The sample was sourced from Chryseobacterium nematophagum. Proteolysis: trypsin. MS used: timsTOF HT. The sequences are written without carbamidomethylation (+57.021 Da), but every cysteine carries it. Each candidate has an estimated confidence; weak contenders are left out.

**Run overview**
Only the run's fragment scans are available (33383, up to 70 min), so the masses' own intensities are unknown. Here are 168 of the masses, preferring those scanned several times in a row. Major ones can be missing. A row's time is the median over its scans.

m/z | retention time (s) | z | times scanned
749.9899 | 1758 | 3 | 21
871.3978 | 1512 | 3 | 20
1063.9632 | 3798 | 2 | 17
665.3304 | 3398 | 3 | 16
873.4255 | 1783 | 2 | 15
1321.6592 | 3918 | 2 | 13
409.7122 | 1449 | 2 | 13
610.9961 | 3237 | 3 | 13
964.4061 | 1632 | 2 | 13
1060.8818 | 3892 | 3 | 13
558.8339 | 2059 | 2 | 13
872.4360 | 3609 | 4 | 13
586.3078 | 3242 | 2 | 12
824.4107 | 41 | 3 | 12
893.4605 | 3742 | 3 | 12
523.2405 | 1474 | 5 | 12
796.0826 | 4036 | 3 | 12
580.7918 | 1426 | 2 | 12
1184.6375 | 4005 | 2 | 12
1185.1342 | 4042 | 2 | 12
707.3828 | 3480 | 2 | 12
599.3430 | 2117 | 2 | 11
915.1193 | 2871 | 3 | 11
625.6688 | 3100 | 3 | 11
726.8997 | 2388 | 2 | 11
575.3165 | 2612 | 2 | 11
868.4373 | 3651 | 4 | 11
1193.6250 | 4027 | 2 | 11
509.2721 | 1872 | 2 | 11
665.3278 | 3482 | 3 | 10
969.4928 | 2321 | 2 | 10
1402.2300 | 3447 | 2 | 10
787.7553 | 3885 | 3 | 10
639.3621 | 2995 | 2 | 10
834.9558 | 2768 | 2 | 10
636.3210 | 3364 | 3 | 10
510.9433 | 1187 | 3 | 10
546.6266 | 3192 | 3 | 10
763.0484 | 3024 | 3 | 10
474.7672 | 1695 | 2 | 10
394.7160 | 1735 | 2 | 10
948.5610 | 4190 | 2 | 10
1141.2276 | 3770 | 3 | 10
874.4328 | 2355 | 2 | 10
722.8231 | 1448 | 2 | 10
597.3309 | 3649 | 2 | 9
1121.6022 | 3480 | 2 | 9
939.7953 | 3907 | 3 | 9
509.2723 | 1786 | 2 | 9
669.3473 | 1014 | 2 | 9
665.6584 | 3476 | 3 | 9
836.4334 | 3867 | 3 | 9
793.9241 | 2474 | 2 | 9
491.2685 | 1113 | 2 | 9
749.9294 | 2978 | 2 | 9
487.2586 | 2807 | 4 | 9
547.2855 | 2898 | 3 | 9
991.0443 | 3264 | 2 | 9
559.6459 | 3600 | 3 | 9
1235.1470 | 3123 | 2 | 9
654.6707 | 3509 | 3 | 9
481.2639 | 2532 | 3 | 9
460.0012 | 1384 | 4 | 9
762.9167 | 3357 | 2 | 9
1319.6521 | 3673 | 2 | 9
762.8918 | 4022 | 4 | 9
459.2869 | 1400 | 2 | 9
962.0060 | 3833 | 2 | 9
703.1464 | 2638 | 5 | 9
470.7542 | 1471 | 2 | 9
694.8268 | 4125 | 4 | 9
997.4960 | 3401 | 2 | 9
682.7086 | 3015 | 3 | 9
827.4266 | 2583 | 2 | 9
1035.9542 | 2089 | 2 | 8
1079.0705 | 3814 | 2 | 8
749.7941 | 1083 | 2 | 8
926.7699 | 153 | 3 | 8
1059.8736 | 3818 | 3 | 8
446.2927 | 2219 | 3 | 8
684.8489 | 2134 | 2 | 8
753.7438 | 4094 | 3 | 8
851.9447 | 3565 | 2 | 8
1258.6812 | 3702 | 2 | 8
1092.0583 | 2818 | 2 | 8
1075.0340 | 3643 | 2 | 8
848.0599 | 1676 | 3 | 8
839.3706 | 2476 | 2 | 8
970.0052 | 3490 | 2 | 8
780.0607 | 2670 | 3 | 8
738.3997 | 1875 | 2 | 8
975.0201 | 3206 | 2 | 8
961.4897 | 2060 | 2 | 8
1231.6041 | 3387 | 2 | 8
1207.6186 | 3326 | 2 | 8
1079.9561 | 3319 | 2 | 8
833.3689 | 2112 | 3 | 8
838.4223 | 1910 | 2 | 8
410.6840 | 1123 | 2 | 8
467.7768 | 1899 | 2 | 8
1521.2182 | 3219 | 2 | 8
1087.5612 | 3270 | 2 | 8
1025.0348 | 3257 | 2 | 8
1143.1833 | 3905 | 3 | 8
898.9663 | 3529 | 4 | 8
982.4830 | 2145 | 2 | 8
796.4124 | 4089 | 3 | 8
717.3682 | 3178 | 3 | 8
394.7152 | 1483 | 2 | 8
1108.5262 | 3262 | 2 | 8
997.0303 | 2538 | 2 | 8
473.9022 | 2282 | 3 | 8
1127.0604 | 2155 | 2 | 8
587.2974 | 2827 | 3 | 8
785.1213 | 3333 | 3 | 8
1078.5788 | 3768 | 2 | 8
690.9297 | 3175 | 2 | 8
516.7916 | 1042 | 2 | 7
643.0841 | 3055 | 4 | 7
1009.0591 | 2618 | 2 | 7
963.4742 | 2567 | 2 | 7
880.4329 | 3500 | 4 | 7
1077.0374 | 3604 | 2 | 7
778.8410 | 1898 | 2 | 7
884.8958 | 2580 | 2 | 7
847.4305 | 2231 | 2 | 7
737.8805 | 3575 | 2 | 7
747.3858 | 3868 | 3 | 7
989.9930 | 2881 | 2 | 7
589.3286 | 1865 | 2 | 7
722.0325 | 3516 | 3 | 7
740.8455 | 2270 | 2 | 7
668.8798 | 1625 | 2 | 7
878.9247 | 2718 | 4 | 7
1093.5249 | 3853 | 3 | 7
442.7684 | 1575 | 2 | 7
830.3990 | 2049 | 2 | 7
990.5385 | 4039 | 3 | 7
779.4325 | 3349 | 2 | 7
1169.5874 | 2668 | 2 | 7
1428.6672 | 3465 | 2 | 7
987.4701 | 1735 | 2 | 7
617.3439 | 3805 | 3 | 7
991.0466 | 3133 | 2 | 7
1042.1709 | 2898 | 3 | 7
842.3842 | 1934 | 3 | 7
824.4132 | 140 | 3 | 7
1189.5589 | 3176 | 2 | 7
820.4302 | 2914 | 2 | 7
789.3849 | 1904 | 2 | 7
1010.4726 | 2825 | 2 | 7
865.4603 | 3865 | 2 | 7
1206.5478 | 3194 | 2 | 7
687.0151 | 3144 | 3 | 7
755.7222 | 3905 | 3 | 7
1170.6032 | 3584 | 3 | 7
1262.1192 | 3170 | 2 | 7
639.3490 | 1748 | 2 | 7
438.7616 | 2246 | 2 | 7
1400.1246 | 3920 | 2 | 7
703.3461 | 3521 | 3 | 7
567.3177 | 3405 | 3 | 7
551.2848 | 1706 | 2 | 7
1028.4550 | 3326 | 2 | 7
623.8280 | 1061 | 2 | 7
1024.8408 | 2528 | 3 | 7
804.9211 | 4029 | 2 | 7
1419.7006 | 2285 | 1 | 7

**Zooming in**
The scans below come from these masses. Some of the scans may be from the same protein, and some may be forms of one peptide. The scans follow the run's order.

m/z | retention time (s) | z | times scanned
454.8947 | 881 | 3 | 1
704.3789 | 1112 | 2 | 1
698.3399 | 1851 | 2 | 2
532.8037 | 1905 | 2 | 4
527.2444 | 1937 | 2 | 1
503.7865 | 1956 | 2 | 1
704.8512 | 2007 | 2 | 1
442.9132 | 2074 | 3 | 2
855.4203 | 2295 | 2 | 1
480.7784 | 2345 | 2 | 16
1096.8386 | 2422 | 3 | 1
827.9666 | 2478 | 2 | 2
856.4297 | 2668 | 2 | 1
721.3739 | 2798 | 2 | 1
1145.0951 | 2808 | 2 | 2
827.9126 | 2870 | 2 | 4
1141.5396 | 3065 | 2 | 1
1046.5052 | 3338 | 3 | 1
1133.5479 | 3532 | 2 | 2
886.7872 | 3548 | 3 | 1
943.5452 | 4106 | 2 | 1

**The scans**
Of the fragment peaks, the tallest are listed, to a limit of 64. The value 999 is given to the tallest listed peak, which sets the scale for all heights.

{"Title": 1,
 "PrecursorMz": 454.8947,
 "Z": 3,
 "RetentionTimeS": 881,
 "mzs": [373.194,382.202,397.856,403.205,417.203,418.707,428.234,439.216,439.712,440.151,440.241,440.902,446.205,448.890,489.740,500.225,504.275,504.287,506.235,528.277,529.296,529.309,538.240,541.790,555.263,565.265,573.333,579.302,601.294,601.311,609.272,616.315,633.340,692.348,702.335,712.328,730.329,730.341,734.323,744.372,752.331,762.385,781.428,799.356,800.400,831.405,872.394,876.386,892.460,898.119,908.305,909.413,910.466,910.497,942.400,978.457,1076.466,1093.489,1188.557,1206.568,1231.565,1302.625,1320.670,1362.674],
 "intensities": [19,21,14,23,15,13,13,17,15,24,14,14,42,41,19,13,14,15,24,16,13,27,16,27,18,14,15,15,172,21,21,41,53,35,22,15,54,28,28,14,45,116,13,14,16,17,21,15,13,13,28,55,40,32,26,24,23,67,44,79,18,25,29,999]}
Rank 1: not identified

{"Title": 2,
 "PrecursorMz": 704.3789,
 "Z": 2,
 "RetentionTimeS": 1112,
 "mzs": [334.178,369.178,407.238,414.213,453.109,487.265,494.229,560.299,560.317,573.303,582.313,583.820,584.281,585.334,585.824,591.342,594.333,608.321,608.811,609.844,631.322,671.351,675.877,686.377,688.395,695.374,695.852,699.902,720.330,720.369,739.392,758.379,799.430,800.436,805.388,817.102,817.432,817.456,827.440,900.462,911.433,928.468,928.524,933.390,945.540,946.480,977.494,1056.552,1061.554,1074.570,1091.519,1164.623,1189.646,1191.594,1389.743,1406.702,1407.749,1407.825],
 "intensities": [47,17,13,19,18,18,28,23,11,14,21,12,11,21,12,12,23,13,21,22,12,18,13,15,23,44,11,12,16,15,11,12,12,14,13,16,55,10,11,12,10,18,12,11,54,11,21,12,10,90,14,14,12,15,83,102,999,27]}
Rank 1: GYIEKEKENVAK
Est. probability: 0.99
Next best: none close
From: tRNA uridine 5-carboxymethylaminomethyl modification enzyme MnmG (mnmG, A0A3M7LF39)
Fragment ions: 334.178: b3, 560.299: y5, 573.303: b5-18, 585.334: y10-18^2, 585.824: y10-17^2, 594.333: y10^2, 631.322: b11^2, 675.877: y11^2, 688.395: y6, 695.374: parent-18^2, 695.852: parent-17^2, 720.369: b6, 799.430: y7-18, 817.432: y7, 928.524: y8-17, 945.540: y8, 977.494: b8, 1056.552: y9-18, 1074.570: y9, 1091.519: b9, 1407.749: parent

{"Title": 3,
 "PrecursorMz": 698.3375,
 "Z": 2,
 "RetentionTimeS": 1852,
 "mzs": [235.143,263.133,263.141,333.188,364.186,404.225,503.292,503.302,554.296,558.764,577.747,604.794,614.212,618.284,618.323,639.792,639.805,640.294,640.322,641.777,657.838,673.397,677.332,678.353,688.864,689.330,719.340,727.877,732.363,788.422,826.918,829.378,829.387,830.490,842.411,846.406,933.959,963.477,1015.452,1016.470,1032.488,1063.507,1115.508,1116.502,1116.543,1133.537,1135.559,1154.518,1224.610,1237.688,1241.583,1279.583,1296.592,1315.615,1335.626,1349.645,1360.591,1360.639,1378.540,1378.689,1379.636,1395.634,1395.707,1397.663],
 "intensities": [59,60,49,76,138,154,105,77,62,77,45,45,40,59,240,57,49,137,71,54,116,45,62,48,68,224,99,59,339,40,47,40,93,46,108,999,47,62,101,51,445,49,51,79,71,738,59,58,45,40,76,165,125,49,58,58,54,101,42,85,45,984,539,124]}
Rank 1: VYTWNNDVASAR
Est. probability: 0.99
Next best: none close
From: YaiO family outer membrane beta-barrel protein (yaiO, A0A3M7L7L2)
Fragment ions: 235.143: a2, 263.141: b2, 333.188: y3, 364.186: b3, 404.225: y4, 503.292: y5, 558.764: y10-17^2, 618.323: y6, 639.792: y11-18^2, 640.294: y11-17^2, 689.330: parent-18^2, 732.363: y7, 829.378: y8-17, 846.406: y8, 1015.452: y9-17, 1032.488: y9, 1115.508: y10-18, 1116.502: y10-17, 1133.537: y10, 1279.583: y11-17, 1296.592: y11

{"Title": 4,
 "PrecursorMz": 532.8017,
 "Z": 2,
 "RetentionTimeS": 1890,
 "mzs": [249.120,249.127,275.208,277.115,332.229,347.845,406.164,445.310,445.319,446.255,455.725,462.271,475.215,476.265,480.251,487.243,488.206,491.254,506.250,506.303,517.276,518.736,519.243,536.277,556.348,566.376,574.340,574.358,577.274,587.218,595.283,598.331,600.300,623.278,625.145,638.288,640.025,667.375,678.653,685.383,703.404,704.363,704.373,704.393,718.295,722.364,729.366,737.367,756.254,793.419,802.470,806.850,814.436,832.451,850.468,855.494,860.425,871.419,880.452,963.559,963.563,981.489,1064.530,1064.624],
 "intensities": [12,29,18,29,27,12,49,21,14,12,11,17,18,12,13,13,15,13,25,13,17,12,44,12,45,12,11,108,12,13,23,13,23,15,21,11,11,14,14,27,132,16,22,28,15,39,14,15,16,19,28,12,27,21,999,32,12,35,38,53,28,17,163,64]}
Rank 1: TLFEELGKK
Est. probability: 0.50
Next best: TIFEELGKK, probability 0.50
Mass alone cannot separate the I and L versions.
From: YaiO family outer membrane beta-barrel protein (yaiO, A0A3M7L7L2)
Fragment ions (first sequence): 275.208: y2, 332.229: y3, 406.164: internal FEE, 445.310: y4, 491.254: b4, 519.243: internal LFEE, 556.348: y5-18, 574.358: y5, 685.383: y6-18, 703.404: y6, 832.451: y7-18, 850.468: y7, 963.559: y8

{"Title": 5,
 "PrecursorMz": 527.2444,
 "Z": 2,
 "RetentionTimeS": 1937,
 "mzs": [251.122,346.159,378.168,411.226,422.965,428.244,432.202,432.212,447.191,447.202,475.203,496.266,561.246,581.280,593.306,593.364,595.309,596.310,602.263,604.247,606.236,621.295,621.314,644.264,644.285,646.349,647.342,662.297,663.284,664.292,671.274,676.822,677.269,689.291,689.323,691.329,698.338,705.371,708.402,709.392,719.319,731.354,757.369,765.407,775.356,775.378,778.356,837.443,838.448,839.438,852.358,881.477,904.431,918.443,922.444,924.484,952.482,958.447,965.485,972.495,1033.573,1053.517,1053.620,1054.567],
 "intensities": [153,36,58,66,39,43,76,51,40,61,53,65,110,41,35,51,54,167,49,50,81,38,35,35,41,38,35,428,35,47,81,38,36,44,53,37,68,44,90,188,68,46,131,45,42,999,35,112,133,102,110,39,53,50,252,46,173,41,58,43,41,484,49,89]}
Rank 1: MFLTECPR
Est. probability: 0.99
Next best: none close
From: Hydroxymethylglutaryl-CoA lyase (D1632_02555, A0A3M7LDQ4)
Fragment ions: 251.122: a2, 432.202: y3, 561.246: y4, 644.285: y5-18, 662.297: y5, 757.369: y6-18, 775.378: y6, 904.431: y7-18, 922.444: y7

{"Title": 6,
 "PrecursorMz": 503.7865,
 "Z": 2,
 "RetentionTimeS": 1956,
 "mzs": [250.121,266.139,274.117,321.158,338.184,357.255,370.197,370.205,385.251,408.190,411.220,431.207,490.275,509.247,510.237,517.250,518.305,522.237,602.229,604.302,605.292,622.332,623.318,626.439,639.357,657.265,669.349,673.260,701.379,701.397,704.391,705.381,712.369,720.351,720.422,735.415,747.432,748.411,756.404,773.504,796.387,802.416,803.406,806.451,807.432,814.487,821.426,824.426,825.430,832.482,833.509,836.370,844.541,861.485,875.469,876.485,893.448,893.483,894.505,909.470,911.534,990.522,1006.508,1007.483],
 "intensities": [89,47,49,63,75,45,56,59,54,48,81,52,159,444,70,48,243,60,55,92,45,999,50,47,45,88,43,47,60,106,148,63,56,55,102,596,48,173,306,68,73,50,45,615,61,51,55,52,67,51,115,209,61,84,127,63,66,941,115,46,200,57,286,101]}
Rank 1: ISAIIGNYR
Est. probability: 0.99
Next best: none close
From: Hydroxymethylglutaryl-CoA lyase (D1632_02555, A0A3M7LDQ4)
Fragment ions: 321.158: y2-17, 338.184: y2, 509.247: y4, 622.332: y5, 735.415: y6, 806.451: y7, 875.469: y8-18, 893.483: y8

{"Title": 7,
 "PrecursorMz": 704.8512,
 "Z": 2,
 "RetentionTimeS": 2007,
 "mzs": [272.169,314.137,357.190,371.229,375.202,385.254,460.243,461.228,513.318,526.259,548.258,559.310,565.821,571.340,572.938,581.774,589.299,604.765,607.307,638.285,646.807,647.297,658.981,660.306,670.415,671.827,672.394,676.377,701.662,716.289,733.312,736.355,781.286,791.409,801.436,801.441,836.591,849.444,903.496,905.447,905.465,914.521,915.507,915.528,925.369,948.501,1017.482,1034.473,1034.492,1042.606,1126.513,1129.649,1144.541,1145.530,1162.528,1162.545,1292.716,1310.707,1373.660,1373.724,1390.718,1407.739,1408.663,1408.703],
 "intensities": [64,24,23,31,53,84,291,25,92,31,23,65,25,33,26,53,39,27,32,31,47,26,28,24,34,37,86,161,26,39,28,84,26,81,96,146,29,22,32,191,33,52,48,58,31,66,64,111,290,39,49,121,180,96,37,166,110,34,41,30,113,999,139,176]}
Rank 1: VFQENDYQLPR
Est. probability: 0.99
Next best: none close
From: NlpC/P60 family protein (D1631_10680, A0A3M7TFK3)
Fragment ions: 272.169: y2, 357.190: b3-18, 375.202: b3, 385.254: y3, 513.318: y4, 581.774: y9^2, 676.377: y5, 716.289: b6-17, 733.312: b6, 791.409: y6, 905.447: y7, 1034.492: y8, 1144.541: y9-18, 1145.530: y9-17, 1162.545: y9
Probably co-isolated: DYSKLEIVPESK [z=2] - 559.310: y5, 607.307: b5, 672.394: y6, 801.436: y7, 914.521: y8, 948.501: b8, 1042.606: y9, 1129.649: y10

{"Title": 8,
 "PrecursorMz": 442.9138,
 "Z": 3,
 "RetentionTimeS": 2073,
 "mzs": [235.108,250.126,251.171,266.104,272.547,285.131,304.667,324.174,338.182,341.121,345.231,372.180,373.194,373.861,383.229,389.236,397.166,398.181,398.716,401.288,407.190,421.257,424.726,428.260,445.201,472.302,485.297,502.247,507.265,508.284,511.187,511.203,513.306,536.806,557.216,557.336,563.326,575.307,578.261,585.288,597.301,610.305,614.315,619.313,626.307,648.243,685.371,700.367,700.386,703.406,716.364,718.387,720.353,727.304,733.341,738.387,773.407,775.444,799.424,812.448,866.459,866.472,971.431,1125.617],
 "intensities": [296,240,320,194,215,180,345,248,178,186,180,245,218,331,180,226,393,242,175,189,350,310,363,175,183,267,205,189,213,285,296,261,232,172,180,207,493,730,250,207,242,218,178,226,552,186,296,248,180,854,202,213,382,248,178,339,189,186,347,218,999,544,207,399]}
Rank 1: SIIFYKDAIEK
Est. probability: 0.95
Next best: none close
From: Peptide methionine sulfoxide reductase MsrA (msrA, A0A3M7LF26)
Fragment ions: 389.236: y3, 424.726: y7-18^2, 507.265: y8^2, 575.307: y5, 703.406: y6, 866.459: y7

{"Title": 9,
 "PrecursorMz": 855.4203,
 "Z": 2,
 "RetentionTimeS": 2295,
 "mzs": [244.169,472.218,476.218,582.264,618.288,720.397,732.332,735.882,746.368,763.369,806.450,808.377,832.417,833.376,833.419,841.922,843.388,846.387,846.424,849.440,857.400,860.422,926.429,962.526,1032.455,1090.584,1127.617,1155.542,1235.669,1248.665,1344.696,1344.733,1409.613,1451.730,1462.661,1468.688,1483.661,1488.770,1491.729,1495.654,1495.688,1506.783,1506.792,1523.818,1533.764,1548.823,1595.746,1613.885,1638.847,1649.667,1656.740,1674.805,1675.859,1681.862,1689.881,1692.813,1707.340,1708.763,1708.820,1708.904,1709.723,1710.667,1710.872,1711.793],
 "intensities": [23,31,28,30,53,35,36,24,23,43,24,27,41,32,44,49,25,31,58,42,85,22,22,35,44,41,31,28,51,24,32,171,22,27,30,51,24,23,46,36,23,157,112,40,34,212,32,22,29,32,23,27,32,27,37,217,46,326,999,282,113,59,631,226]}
Rank 1: FAENGTQIELEAYPK
Est. probability: 0.90
Next best: none close
From: YaiO family outer membrane beta-barrel protein (yaiO, A0A3M7L7L2)
Fragment ions: 244.169: y2, 720.397: y6, 746.368: y13^2, 832.417: y7-17, 833.419: y7-17+i, 843.388: b8-18, 846.424: parent-18^2, 849.440: y7, 962.526: y8, 1090.584: y9, 1248.665: y11, 1344.696: y12-18, 1491.729: y13

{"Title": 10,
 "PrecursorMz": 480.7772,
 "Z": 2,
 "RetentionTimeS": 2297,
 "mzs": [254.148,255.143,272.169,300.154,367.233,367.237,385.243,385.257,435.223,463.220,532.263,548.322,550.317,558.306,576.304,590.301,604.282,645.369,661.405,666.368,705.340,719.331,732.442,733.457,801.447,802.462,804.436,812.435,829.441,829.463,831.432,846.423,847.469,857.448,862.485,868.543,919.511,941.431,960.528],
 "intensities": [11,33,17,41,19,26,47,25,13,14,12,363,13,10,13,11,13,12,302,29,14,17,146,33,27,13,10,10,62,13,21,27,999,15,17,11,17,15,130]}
Rank 1: not identified

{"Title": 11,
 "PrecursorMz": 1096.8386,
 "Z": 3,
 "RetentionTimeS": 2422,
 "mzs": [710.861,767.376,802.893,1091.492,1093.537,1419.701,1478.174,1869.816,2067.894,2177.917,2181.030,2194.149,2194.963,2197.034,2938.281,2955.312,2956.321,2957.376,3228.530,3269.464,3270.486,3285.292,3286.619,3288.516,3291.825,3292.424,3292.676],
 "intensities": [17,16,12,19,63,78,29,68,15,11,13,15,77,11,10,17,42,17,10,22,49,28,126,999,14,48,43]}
Rank 1: FWPAEQYHQGYYNANPTQPYCSSVVGPK
Est. probability: 0.60
Next best: none close
From: Peptide methionine sulfoxide reductase MsrA (msrA, A0A3M7LF26), if the peptide is right
Fragment ions: 767.376: y14^2, 802.893: y15^2, 1093.537: y10, 1419.701: y13, 1478.174: y26^2, 1869.816: b15, 2067.894: b17, 2177.917: b18-18, 2938.281: y26-17, 2955.312: y26, 2956.321: y26+i

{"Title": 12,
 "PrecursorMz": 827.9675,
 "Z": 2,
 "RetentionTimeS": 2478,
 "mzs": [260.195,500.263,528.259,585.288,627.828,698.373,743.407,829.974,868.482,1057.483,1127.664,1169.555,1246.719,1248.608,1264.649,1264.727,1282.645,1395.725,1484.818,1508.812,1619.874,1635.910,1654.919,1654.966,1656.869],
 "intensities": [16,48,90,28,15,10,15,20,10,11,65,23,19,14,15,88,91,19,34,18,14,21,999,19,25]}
Rank 1: GLGYHPQSESLLLLK
Est. probability: 0.99
Next best: none close
From: YaiO family outer membrane beta-barrel protein (yaiO, A0A3M7L7L2)
Fragment ions: 260.195: y2, 500.263: a5, 528.259: b5, 585.288: b11^2, 698.373: b13^2, 1127.664: y10, 1169.555: b11, 1246.719: y11-18, 1264.649: b12-18, 1264.727: y11, 1282.645: b12, 1395.725: b13, 1484.818: y13, 1508.812: b14, 1654.919: parent

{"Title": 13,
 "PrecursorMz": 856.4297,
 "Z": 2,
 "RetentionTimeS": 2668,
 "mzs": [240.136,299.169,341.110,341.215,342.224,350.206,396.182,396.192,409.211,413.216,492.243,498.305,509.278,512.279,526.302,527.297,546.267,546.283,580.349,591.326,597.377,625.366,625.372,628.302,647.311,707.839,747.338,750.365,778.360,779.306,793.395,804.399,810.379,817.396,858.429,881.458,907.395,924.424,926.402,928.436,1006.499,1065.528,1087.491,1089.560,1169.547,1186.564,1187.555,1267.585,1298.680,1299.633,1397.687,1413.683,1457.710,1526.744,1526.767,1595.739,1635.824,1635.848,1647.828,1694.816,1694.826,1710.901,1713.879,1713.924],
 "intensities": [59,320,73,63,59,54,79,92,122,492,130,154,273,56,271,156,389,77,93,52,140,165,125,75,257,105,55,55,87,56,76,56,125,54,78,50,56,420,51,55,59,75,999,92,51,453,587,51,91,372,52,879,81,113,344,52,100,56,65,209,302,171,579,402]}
Rank 1: NAINIVYNYTHFDK
Est. probability: 0.99
Next best: none close
From: YaiO family outer membrane beta-barrel protein (yaiO, A0A3M7L7L2)
Fragment ions: 299.169: b3, 396.192: b4-17, 409.211: y3, 413.216: b4, 498.305: a5, 509.278: b5-17, 526.302: b5, 546.267: y4, 597.377: a6, 625.366: b6, 647.311: y5, 810.379: y6, 907.395: y7-17, 924.424: y7, 1065.528: b9, 1087.491: y8, 1169.547: y9-17, 1186.564: y9, 1299.633: y10, 1413.683: y11, 1526.767: y12

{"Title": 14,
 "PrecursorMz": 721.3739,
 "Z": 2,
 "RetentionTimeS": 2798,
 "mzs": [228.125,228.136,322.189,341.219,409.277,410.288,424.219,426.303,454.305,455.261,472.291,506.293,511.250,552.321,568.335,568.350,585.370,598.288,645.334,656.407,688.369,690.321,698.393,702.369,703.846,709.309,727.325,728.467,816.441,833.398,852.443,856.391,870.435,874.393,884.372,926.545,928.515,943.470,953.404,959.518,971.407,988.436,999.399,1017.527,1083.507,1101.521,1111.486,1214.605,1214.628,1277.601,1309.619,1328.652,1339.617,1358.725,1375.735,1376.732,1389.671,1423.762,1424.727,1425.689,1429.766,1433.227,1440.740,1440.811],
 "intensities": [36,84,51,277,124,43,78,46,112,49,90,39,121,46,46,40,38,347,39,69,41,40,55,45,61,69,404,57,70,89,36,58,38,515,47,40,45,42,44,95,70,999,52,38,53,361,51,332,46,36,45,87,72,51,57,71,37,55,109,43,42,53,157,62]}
Rank 1: LNLLNFESSYNK
Est. probability: 0.99
Next best: none close
From: Hydroxymethylglutaryl-CoA lyase (D1632_02555, A0A3M7LDQ4)
Fragment ions: 228.136: b2, 341.219: b3, 424.219: y3, 454.305: b4, 455.261: internal NLLN, 511.250: y4, 568.350: b5, 598.288: y5, 698.393: b6-17, 709.309: y6-18, 727.325: y6, 856.391: y7-18, 874.393: y7, 971.407: y8-17, 988.436: y8, 1083.507: y9-18, 1101.521: y9, 1214.605: y10, 1277.601: b11-18, 1328.652: y11

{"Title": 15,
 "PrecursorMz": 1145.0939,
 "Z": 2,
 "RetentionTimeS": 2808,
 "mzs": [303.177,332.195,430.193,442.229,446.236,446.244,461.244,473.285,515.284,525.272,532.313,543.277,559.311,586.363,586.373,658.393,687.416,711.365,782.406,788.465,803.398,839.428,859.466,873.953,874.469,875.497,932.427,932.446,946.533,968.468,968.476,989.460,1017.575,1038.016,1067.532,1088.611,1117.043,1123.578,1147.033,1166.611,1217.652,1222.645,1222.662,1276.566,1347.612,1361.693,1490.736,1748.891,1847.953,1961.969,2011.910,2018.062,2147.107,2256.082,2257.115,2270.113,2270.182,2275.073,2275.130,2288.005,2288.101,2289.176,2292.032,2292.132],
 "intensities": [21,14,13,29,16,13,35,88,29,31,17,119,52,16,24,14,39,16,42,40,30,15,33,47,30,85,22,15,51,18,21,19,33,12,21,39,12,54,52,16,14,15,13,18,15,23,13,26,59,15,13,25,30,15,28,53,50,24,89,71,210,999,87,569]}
Rank 1: not identified

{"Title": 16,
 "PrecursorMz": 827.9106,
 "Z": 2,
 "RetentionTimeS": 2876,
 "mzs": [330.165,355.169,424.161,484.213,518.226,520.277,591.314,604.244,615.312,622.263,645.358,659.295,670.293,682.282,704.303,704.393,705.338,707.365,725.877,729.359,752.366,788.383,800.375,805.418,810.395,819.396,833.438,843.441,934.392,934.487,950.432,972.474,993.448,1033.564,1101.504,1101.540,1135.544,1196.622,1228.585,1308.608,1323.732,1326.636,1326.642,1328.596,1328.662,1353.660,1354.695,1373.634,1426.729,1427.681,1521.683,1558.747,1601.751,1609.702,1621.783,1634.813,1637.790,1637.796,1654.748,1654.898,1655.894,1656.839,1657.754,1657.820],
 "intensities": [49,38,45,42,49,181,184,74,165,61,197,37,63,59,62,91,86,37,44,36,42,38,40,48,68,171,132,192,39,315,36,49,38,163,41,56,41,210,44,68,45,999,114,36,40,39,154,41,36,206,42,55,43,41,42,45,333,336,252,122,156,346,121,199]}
Rank 1: WNGTYVTELAPFEK
Est. probability: 0.99
Next best: none close
From: Peptide methionine sulfoxide reductase MsrA (msrA, A0A3M7LF26)
Fragment ions: 330.165: internal VTE, 520.277: y4, 591.314: y5, 622.263: b5, 704.303: b6-17, 704.393: y6, 819.396: parent-17^2, 833.438: y7, 934.392: b8-17, 934.487: y8, 1033.564: y9, 1135.544: b10, 1196.622: y10, 1354.695: y12

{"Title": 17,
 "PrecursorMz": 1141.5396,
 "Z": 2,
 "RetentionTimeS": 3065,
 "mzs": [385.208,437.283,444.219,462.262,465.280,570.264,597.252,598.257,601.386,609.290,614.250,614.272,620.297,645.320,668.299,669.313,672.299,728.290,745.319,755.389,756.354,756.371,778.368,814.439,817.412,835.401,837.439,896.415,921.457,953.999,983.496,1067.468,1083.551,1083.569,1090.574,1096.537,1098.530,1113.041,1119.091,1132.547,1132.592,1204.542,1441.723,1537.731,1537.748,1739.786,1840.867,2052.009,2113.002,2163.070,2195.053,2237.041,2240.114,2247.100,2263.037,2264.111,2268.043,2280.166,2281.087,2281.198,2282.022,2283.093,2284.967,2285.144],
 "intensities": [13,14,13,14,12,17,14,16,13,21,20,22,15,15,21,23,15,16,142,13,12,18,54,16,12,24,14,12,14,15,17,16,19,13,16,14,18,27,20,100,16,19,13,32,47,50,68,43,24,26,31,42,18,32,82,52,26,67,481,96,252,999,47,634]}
Rank 1: DDLVGNMPTEQVINFM[+15.9949]SVEK
Est. probability: 0.90
Next best: none close
From: Hydroxymethylglutaryl-CoA lyase (D1632_02555, A0A3M7LDQ4)
Fragment ions: 462.262: y4, 597.252: b6-17, 609.290: y5, 614.272: b6, 728.290: b7-17, 745.319: b7, 756.354: y6, 983.496: y8, 1132.547: parent-18^2, 1537.748: y13, 2052.009: y18

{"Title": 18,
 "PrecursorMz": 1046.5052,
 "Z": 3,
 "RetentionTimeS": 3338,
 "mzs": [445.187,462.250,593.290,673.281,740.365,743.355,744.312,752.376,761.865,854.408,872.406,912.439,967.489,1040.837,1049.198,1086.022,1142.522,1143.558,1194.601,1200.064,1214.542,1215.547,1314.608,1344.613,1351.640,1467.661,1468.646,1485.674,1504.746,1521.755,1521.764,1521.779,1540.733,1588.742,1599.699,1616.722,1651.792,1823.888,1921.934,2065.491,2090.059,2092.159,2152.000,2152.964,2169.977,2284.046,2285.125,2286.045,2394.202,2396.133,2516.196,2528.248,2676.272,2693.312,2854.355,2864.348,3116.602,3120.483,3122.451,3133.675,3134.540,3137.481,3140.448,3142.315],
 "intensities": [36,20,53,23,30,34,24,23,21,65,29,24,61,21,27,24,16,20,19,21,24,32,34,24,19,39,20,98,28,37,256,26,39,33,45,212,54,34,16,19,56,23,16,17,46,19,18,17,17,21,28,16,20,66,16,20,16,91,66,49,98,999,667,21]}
Rank 1: GIGGCPMAKDDLVGNMPTEQVINFMSVEK
Est. probability: 0.99
Next best: none close
From: Hydroxymethylglutaryl-CoA lyase (D1632_02555, A0A3M7LDQ4)
Fragment ions: 445.187: b5, 462.250: y4, 593.290: y5, 673.281: b7, 740.365: y6, 743.355: b15^2, 744.312: b8, 752.376: y13-18^2, 854.408: y7, 872.406: b9, 912.439: y16^2, 967.489: y8, 1040.837: parent-17^3, 1086.022: b21^2, 1142.522: b22^2, 1194.601: y10, 1215.547: b12, 1314.608: b13, 1467.661: b15-18, 1468.646: b15-17, 1485.674: b15, 1504.746: y13-17, 1521.764: y13, 1540.733: y28^2, 1599.699: b16-17, 1616.722: b16, 1823.888: y16, 2152.964: b21-18, 2284.046: b22, 2394.202: y21, 2676.272: b25, 2693.312: y24, 3137.481: parent

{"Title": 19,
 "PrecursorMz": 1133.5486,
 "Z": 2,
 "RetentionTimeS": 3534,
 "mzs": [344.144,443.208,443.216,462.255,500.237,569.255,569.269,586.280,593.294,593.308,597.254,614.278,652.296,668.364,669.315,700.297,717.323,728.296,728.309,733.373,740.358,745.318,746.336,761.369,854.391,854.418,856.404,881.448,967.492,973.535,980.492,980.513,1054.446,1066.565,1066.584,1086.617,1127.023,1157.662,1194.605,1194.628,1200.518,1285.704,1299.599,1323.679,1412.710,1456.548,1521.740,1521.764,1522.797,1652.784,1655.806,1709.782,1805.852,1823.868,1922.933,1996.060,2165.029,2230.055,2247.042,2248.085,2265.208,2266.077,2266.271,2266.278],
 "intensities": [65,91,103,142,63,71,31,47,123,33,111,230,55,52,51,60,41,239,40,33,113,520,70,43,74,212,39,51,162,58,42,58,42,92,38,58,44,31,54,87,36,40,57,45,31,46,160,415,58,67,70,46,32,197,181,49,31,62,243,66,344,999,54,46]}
Relative to scan 17, the neutral mass is about 15.98 Da lighter. Shared peaks include that scan's b6, b7 and y4. Shifted by that mass: that scan's y5 to 593.294, y6 to 740.358, y8 to 967.492, y13 to 1521.764.
Rank 1: DDLVGNMPTEQVINFMSVEK
Est. probability: 0.99
Next best: none close
From: Hydroxymethylglutaryl-CoA lyase (D1632_02555, A0A3M7LDQ4)
Fragment ions: 344.144: b3, 443.216: b4, 462.255: y4, 500.237: b5, 586.280: a6, 593.294: y5, 597.254: b6-17, 614.278: b6, 668.364: internal PTEQVI, 717.323: a7, 728.296: b7-17, 740.358: y6, 745.318: b7, 854.418: y7, 967.492: y8, 1054.446: b10-18, 1066.565: y9, 1194.628: y10, 1200.518: b11, 1299.599: b12, 1323.679: y11, 1521.764: y13, 1652.784: y14, 1655.806: b15-18, 1805.852: y16-18, 1823.868: y16, 1922.933: y17, 2266.077: parent

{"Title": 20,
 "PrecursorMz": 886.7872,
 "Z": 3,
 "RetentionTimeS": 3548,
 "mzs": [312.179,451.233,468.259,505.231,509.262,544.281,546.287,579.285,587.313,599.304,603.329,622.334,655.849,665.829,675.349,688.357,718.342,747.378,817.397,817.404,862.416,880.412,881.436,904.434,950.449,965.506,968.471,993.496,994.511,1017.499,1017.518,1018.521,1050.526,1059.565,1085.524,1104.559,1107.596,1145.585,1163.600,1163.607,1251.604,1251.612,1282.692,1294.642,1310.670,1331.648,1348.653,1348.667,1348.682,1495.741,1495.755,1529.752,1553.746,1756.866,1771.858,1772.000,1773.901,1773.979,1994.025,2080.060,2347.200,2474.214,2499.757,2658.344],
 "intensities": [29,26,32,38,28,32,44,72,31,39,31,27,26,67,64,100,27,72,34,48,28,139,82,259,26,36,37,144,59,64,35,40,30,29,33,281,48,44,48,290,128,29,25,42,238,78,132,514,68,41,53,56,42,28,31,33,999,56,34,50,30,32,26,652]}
Rank 1: ALEHQSVDILGFPFSISETFQHR
Est. probability: 0.98
Next best: none close
From: Hydroxymethylglutaryl-CoA lyase (D1632_02555, A0A3M7LDQ4)
Fragment ions: 312.179: y2, 451.233: b4, 509.262: y8^2, 579.285: b5, 587.313: y4, 655.849: b12^2, 665.829: y11-18^2, 688.357: y5, 747.378: b7-18, 817.397: y6, 862.416: b8-18, 880.412: b8, 904.434: y7, 965.506: a9, 993.496: b9, 1017.518: y8, 1018.521: y8+i, 1104.559: y9, 1145.585: b11-18, 1163.607: b11, 1251.612: y10, 1282.692: a12, 1310.670: b12, 1331.648: y11-17, 1348.667: y11, 1495.741: y12, 2080.060: y18, 2347.200: b21, 2474.214: y21, 2658.344: parent

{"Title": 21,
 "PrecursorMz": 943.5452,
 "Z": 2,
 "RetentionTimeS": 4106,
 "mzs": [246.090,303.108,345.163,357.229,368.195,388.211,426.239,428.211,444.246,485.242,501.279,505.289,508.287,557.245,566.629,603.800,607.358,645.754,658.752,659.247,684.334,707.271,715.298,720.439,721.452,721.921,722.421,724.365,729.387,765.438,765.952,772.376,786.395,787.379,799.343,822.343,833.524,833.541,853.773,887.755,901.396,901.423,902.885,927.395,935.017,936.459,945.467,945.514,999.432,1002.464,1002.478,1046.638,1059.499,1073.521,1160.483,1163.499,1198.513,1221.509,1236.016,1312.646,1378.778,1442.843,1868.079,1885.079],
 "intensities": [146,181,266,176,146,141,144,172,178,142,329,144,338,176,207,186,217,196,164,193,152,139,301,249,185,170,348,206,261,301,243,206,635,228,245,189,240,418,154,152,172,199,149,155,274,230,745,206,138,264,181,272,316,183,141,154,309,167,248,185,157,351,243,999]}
Rank 1: ISGVSPADINVLLVYLGR
Est. probability: 0.90
Next best: none close
From: tRNA uridine 5-carboxymethylaminomethyl modification enzyme MnmG (mnmG, A0A3M7LF39)
Fragment ions: 426.239: b5-18, 444.246: b5, 508.287: y4, 607.358: y5, 720.439: y6, 721.921: y13^2, 765.438: y14^2, 833.524: y7, 1046.638: y9, 1442.843: y13

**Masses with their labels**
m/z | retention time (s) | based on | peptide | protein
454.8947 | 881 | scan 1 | not assigned | -
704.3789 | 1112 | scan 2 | GYIEKEKENVAK | mnmG
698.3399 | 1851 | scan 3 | VYTWNNDVASAR | yaiO
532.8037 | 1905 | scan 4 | TLFEELGKK (I or L uncertain) | yaiO
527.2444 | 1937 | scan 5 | MFLTECPR | Hydroxymethylglutaryl-CoA lyase (A0A3M7LDQ4)
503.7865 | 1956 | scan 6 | ISAIIGNYR | Hydroxymethylglutaryl-CoA lyase (A0A3M7LDQ4)
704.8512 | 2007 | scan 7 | VFQENDYQLPR | NlpC/P60 family protein (A0A3M7TFK3)
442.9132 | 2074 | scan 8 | SIIFYKDAIEK | msrA
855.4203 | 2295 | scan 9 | FAENGTQIELEAYPK | yaiO
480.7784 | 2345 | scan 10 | not assigned | -
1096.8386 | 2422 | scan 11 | FWPAEQYHQGYYNANPTQPYCSSVVGPK (uncertain) | msrA, if the peptide is right
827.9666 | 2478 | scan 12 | GLGYHPQSESLLLLK | yaiO
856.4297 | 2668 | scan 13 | NAINIVYNYTHFDK | yaiO
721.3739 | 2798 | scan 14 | LNLLNFESSYNK | Hydroxymethylglutaryl-CoA lyase (A0A3M7LDQ4)
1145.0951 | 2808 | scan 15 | not assigned | -
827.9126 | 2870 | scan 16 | WNGTYVTELAPFEK | msrA
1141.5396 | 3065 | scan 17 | DDLVGNMPTEQVINFM[+15.9949]SVEK | Hydroxymethylglutaryl-CoA lyase (A0A3M7LDQ4)
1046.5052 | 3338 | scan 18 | GIGGCPMAKDDLVGNMPTEQVINFMSVEK | Hydroxymethylglutaryl-CoA lyase (A0A3M7LDQ4)
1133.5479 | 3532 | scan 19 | DDLVGNMPTEQVINFMSVEK | Hydroxymethylglutaryl-CoA lyase (A0A3M7LDQ4)
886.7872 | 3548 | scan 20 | ALEHQSVDILGFPFSISETFQHR | Hydroxymethylglutaryl-CoA lyase (A0A3M7LDQ4)
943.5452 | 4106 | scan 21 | ISGVSPADINVLLVYLGR | mnmG

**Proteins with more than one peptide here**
- Scans 2 and 21: 2 peptides of tRNA uridine 5-carboxymethylaminomethyl modification enzyme MnmG (mnmG, A0A3M7LF39). These scans cover residues 549-560 and 603-620 of its 620 residues.
- Scans 3, 4, 9, 12 and 13: 5 peptides of YaiO family outer membrane beta-barrel protein (yaiO, A0A3M7L7L2). These scans cover residues 69-89, 120-134, 178-191 and 223-237 of its 411 residues.
- Scans 5, 6, 14, 17, 18, 19 and 20: 6 peptides of Hydroxymethylglutaryl-CoA lyase (D1632_02555, A0A3M7LDQ4). These scans cover residues 1-8, 71-79, 84-106, 231-259 and 264-275 of its 282 residues.
- Scans 8 and 16: 2 peptides of Peptide methionine sulfoxide reductase MsrA (msrA, A0A3M7LF26). These scans cover residues 100-110 and 126-139 of its 185 residues. Scan 11 may belong here too.